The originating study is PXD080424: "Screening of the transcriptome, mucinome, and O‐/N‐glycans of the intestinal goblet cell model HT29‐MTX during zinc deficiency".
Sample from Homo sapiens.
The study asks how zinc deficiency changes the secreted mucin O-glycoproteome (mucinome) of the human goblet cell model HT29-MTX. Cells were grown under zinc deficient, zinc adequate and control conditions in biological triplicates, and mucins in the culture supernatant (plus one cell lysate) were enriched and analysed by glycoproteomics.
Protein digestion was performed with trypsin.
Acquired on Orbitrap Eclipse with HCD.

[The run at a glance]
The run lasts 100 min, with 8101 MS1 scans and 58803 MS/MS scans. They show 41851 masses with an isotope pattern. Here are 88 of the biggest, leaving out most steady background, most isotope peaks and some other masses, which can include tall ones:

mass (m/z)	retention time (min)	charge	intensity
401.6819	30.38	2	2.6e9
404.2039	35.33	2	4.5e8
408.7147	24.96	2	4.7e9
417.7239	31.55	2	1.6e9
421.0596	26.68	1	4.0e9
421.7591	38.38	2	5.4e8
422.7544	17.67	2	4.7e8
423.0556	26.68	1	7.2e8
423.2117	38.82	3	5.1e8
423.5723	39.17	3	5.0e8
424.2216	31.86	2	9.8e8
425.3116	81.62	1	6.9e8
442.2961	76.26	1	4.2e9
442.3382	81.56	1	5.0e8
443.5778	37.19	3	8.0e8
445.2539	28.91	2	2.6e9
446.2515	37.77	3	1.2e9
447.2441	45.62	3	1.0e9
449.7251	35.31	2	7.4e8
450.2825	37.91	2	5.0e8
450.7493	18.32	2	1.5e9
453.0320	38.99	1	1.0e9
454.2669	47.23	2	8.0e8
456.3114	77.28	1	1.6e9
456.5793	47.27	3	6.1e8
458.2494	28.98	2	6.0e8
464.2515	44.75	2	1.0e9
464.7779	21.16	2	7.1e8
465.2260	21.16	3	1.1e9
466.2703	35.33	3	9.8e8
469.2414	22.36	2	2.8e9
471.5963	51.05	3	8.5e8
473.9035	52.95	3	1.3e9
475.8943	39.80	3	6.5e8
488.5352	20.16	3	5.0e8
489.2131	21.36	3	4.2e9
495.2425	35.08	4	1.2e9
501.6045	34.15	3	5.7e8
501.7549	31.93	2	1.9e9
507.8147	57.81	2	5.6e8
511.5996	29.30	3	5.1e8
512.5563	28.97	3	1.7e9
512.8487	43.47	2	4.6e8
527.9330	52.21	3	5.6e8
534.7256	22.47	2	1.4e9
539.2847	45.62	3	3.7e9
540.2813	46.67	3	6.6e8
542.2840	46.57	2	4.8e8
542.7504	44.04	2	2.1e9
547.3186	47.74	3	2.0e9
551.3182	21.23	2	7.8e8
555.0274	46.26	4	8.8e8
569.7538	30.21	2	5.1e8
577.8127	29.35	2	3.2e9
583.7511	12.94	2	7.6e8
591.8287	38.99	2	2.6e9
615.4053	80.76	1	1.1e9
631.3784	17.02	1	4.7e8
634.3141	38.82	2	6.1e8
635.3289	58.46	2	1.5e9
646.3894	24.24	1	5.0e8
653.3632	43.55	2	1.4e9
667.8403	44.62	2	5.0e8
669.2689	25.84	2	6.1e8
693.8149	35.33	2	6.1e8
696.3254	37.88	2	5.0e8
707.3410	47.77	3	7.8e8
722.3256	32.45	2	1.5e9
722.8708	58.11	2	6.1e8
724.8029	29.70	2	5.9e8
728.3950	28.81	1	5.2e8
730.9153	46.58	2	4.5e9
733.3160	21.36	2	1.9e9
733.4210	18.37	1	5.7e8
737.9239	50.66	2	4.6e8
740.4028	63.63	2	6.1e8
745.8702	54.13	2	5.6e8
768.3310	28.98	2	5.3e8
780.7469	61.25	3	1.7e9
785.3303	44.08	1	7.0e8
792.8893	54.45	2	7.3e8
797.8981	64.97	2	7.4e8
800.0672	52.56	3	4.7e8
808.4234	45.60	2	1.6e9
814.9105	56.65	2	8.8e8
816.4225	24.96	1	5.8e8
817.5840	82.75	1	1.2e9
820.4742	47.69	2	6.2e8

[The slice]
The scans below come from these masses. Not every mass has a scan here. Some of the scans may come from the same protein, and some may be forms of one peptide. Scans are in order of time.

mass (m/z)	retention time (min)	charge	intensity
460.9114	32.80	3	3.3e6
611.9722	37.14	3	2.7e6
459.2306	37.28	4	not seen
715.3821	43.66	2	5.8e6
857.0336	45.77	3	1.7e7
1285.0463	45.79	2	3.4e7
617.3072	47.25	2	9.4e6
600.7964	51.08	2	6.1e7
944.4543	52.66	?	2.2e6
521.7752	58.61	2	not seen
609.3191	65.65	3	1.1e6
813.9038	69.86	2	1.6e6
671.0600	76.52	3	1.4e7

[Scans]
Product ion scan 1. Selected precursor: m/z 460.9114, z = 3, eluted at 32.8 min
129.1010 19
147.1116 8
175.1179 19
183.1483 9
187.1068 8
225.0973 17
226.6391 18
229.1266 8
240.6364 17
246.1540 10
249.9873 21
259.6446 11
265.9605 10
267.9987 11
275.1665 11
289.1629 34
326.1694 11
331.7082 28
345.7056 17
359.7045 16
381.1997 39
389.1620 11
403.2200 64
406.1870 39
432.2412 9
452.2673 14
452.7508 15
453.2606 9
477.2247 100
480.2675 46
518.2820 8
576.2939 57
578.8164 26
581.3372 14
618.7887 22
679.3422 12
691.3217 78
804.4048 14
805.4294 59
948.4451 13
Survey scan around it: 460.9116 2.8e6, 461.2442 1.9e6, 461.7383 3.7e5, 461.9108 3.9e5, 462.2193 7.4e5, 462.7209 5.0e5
Peak assignments: y1 (175.1179) | b2 (225.0973) | y2-NH3 (229.1266) | b4(2+) (240.6364) | y2 (246.1540) | b5(2+) (289.1629) | internal PLD (326.1694) | b6(2+) (345.7056) | b3 (381.1997) | y3-NH3 (389.1620) | b7(2+) (403.2200) | y3 (406.1870) | b8(2+) (452.7508) | y4 (477.2247) | b4 (480.2675) | y5 (576.2939) | y10(2+) (578.8164) | y6 (691.3217) | y7 (804.4048) | b7 (805.4294)
Candidates:
#1 SHRVPLDVAC[Carbamidomethyl]AR: 0.99

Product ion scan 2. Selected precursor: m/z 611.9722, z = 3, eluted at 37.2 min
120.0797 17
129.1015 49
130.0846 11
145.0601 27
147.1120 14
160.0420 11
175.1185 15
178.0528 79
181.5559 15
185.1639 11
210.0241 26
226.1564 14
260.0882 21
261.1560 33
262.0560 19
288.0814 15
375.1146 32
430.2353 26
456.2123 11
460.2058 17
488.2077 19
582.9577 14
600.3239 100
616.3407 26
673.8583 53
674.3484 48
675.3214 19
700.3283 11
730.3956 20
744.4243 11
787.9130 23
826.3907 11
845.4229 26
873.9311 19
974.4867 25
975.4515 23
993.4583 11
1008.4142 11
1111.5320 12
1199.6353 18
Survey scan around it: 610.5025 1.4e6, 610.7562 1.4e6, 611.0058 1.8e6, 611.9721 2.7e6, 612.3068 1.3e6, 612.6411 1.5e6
Peak assignments: imm. F (120.0797) | y1-H2O (129.1015) | y1-NH3 (130.0846) | b2 (145.0601) | y1 (147.1120) | internal PK (226.1564) | b3 (260.0882) | y3 (261.1560) | internal GDD (288.0814) | b4 (375.1146) | y9(2+) (430.2353) | internal PKDD (456.2123) | a5 (460.2058) | b5 (488.2077) | y17(3+) (582.9577) | y12(2+) (600.3239) | y7 (616.3407) | y13(2+) (673.8583) | y14(2+) (730.3956) | y8 (744.4243) | y15(2+) (787.9130) | y16(2+) (845.4229) | y17(2+) (873.9311) | y10 (974.4867) | b9 (975.4515) | y12 (1199.6353)
Candidates:
#1 SGDDLFPKDDKGNAIGGK: 0.99

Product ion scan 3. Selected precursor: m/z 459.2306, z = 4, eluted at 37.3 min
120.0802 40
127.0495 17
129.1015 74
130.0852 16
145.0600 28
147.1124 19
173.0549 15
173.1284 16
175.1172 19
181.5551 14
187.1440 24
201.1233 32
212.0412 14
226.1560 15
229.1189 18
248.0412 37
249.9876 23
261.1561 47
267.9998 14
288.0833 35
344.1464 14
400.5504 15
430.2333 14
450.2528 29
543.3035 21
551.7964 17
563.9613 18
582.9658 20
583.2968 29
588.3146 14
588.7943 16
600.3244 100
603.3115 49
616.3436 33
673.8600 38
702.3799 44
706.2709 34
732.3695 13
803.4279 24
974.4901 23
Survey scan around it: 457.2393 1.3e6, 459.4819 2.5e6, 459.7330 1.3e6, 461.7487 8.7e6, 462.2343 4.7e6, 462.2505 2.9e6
The same neutral mass as scan 2, in a different charge state and at about the same time. Recurring here: that scan's y1, y3, y7, y9(2+), y10, y12(2+), y13(2+) and y17(3+).
Peak assignments: imm. F (120.0802) | b2-H2O (127.0495) | y1-H2O (129.1015) | y1-NH3 (130.0852) | b2 (145.0600) | y1 (147.1124) | internal GD (173.0549) | internal DL-CO (201.1233) | internal PK (226.1560) | internal DL (229.1189) | y3 (261.1561) | internal GDD (288.0833) | internal DDL (344.1464) | y12(3+) (400.5504) | y9(2+) (430.2333) | y11(2+) (551.7964) | y16(3+) (563.9613) | y17(3+) (582.9658) | y17(3+) 13C (583.2968) | y12(2+) (600.3244) | y7 (616.3436) | y13(2+) (673.8600) | y10 (974.4901)
Candidates:
#1 SGDDLFPKDDKGNAIGGK: 0.99

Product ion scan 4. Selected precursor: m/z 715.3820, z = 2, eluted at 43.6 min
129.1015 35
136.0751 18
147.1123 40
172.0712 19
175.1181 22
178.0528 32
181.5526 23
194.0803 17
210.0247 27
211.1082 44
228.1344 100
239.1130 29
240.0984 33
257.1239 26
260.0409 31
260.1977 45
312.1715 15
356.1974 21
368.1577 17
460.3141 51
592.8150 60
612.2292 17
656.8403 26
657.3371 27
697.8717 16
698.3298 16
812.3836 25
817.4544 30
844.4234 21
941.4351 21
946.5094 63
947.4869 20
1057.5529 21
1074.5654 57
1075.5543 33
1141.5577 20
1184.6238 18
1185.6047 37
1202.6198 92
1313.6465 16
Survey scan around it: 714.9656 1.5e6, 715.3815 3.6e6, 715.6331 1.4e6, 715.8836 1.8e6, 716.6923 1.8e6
Peak assignments: y1-H2O (129.1015) | y1 (147.1123) | b2-NH3 (211.1082) | b2 (228.1344) | internal QQ (257.1239) | y2 (260.1977) | b3 (356.1974) | y4 (460.3141) | y10-H2O(2+) (592.8150) | y11-H2O(2+) (656.8403) | y11-NH3(2+) (657.3371) | y7 (817.4544) | y8 (946.5094) | y9-NH3 (1057.5529) | y9 (1074.5654) | y10-H2O (1184.6238) | y10-NH3 (1185.6047) | y10 (1202.6198) | y11-NH3 (1313.6465)
Candidates:
#1 VQQQEDEITVLK: 0.99

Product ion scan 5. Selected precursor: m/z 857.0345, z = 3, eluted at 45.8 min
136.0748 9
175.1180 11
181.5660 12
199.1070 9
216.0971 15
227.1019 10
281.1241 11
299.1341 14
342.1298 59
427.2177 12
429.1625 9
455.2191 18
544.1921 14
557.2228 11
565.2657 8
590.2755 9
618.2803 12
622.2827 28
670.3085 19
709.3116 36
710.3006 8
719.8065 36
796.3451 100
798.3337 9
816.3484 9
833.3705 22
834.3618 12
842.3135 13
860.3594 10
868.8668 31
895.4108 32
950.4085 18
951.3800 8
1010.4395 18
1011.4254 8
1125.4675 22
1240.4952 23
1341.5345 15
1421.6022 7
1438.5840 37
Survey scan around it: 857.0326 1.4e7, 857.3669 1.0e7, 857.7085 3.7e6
Peak assignments: imm. Y (136.0748) | y1 (175.1180) | internal PT (199.1070) | b2 (216.0971) | internal PE (227.1019) | internal PSN-H2O (281.1241) | internal PSN (299.1341) | internal PED (342.1298) | internal PTDD (429.1625) | internal PTDDD (544.1921) | b5 (557.2228) | y5 (565.2657) | internal PEDIY (618.2803) | y6 (622.2827) | b6 (670.3085) | y7 (709.3116) | y14(2+) (719.8065) | y8 (796.3451) | b7-NH3 (816.3484) | b7 (833.3705) | y17-NH3(2+) (860.3594) | y17(2+) (868.8668) | y9 (895.4108) | y18(2+) (950.4085) | y10 (1010.4395) | y11 (1125.4675) | y12 (1240.4952) | y13 (1341.5345) | y14 (1438.5840)
Candidates:
#1 TNPEDIYPSNPTDDDVSSGSSSER: 0.99

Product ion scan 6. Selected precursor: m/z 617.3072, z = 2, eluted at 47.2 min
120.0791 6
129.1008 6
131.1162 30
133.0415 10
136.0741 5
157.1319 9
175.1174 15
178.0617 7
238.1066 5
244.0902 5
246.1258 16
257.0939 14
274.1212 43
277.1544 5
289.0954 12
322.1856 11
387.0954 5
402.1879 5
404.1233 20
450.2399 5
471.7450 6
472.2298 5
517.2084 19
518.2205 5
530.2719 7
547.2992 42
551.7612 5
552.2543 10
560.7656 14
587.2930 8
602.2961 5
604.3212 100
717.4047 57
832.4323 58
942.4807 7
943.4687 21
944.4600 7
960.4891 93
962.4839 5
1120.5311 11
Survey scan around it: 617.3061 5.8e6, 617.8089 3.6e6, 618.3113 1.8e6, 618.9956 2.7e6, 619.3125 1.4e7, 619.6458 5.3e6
Peak assignments: imm. F (120.0791) | imm. C(cam) (133.0415) | y1 (175.1174) | a2 (246.1258) | b2 (274.1212) | internal C[Carbamidomethyl]Q (289.0954) | y2 (322.1856) | internal C[Carbamidomethyl]QD (404.1233) | y4 (450.2399) | y9-H2O(2+) (471.7450) | y9-NH3(2+) (472.2298) | b4 (517.2084) | y5-NH3 (530.2719) | y5 (547.2992) | y10-H2O(2+) (551.7612) | y10-NH3(2+) (552.2543) | y10(2+) (560.7656) | y6-NH3 (587.2930) | y6 (604.3212) | y7 (717.4047) | y8 (832.4323) | y9-H2O (942.4807) | y9-NH3 (943.4687) | y9 (960.4891) | y10 (1120.5311)
Candidates:
#1 LC[Carbamidomethyl]QDLGPGAFR: 0.99

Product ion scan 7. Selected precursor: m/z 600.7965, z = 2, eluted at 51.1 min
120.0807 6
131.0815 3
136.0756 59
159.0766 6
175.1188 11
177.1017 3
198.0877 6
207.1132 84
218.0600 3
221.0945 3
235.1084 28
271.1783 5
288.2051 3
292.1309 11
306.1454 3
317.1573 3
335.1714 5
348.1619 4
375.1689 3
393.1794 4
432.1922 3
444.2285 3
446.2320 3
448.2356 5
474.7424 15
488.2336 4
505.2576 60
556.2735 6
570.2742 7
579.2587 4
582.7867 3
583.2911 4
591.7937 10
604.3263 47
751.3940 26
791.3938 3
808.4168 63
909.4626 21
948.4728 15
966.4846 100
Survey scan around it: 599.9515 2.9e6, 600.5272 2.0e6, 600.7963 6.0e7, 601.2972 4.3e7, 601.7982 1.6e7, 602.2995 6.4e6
Peak assignments: imm. F (120.0807) | internal GT-CO (131.0815) | imm. Y (136.0756) | internal GT (159.0766) | y1 (175.1188) | a2 (207.1132) | internal GC[Carbamidomethyl] (218.0600) | internal YG (221.0945) | b2 (235.1084) | y2-NH3 (271.1783) | y2 (288.2051) | b3 (292.1309) | internal TGF (306.1454) | b4-H2O (375.1689) | b4 (393.1794) | b5-H2O (432.1922) | y8-H2O(2+) (446.2320) | y3 (448.2356) | y9-H2O(2+) (474.7424) | y4-NH3 (488.2336) | y4 (505.2576) | y10-H2O(2+) (556.2735) | b6-H2O (579.2587) | prec-H2O(2+) (591.7937) | y5 (604.3263) | y6 (751.3940) | y7-NH3 (791.3938) | y7 (808.4168) | y8 (909.4626) | y9-H2O (948.4728) | y9 (966.4846)
Candidates:
#1 AYGTGFVGC[Carbamidomethyl]LR: 0.99

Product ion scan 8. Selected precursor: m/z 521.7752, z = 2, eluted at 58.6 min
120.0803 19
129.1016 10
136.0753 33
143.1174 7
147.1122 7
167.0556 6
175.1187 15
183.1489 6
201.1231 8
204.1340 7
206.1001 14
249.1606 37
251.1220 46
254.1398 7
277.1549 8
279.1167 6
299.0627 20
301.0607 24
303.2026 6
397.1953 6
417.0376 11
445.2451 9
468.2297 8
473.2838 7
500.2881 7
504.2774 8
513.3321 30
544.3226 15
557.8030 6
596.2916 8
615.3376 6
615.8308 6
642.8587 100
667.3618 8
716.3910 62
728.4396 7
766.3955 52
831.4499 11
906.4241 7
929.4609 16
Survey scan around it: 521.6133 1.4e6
Peak assignments: imm. F (120.0803) | y1-H2O (129.1016) | imm. Y (136.0753) | y1 (147.1122) | a2 (249.1606) | b2 (277.1549) | y3 (397.1953) | y4 (468.2297) | y5 (596.2916) | y7 (766.3955) | y8 (929.4609)
Candidates:
#1 LYGIQAFCK: 0.99

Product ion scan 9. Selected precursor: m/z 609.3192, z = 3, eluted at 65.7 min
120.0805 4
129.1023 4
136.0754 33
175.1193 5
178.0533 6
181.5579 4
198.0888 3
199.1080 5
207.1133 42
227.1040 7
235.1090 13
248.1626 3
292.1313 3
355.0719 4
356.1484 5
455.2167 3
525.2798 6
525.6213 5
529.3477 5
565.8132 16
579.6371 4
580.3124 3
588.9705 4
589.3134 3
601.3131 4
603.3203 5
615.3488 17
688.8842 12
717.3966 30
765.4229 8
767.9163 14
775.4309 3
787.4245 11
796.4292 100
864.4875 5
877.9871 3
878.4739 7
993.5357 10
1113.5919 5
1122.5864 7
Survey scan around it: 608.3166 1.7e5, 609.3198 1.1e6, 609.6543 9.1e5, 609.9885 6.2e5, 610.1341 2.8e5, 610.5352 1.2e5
Relative to scan 7, the neutral mass is about 625.36 Da heavier. Shared peaks include that scan's b2, b3 and y1.
Peak assignments: imm. F (120.0805) | imm. Y (136.0754) | y1 (175.1193) | a2 (207.1133) | b2 (235.1090) | b3 (292.1313) | y5 (529.3477) | y10(2+) (565.8132) | prec-H2O(3+) (603.3203) | y11(2+) (615.3488) | y12(2+) (688.8842) | y13(2+) (717.3966) | y14(2+) (767.9163) | y15-H2O(2+) (787.4245) | y15(2+) (796.4292) | y10-NH3 (1113.5919)
Candidates:
#1 AYGTGFVGC[Carbamidomethyl]LRDVVVGR: 0.99

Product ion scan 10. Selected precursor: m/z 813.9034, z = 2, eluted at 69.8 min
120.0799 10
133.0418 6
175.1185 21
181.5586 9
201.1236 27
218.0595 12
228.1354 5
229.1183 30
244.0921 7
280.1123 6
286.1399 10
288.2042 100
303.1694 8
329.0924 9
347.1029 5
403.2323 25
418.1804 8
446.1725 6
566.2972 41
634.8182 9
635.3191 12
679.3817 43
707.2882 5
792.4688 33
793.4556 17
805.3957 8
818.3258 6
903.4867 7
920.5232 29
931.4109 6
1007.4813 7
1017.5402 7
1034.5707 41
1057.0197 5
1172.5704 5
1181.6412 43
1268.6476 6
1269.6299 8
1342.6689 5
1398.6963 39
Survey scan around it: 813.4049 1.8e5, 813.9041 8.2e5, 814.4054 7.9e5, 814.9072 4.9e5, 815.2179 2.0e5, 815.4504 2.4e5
Peak assignments: imm. F (120.0799) | y1 (175.1185) | a2 (201.1236) | internal GC[Carbamidomethyl] (218.0595) | b2 (229.1183) | b3 (286.1399) | y2 (288.2042) | internal EGC[Carbamidomethyl]-H2O (329.0924) | internal EGC[Carbamidomethyl] (347.1029) | y3 (403.2323) | a4 (418.1804) | b4 (446.1725) | y4 (566.2972) | y5 (679.3817) | b6 (707.2882) | y6 (792.4688) | prec-NH3(2+) (805.3957) | b7-NH3 (818.3258) | y7-NH3 (903.4867) | y7 (920.5232) | b8-NH3 (931.4109) | y8-NH3 (1017.5402) | y8 (1034.5707) | y9 (1181.6412) | y11 (1398.6963)
Candidates:
#1 VEGC[Carbamidomethyl]FNQLLYDIR: 0.99

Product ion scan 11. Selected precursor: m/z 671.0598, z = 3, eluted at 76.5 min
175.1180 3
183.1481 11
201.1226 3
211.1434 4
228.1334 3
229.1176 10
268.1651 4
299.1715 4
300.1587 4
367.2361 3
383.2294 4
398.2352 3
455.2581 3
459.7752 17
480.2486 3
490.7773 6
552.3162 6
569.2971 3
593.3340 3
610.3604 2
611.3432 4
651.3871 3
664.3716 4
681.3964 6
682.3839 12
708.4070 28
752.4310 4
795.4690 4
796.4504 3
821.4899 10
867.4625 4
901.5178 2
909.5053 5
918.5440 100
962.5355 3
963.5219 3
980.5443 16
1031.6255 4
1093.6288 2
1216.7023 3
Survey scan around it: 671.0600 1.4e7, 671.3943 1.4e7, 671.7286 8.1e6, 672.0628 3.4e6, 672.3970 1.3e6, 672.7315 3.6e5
Peak assignments: none made
Candidates: unknown

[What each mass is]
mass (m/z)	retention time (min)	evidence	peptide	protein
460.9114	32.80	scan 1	SHRVPLDVAC[Carbamidomethyl]AR	PLEC
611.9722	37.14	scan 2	SGDDLFPKDDKGNAIGGK	AKR1B10
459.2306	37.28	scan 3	SGDDLFPKDDKGNAIGGK	AKR1B10
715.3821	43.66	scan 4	VQQQEDEITVLK	EML4
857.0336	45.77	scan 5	TNPEDIYPSNPTDDDVSSGSSSER	CD44
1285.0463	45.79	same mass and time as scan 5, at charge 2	TNPEDIYPSNPTDDDVSSGSSSER	CD44
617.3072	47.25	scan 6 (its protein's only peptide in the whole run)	LC[Carbamidomethyl]QDLGPGAFR	SERPINF2 (rests on one peptide)
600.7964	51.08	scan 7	AYGTGFVGC[Carbamidomethyl]LR	AGRN
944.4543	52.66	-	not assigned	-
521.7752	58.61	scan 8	LYGIQAFCK	GRPEL1
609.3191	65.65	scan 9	AYGTGFVGC[Carbamidomethyl]LRDVVVGR	AGRN
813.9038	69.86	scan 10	VEGC[Carbamidomethyl]FNQLLYDIR	TSPAN1
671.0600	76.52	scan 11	not assigned	-

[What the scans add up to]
- Scans 7 and 9: 2 peptides of Agrin (AGRN, O00468). These scans cover residues 2031-2047 of its 2068 residues.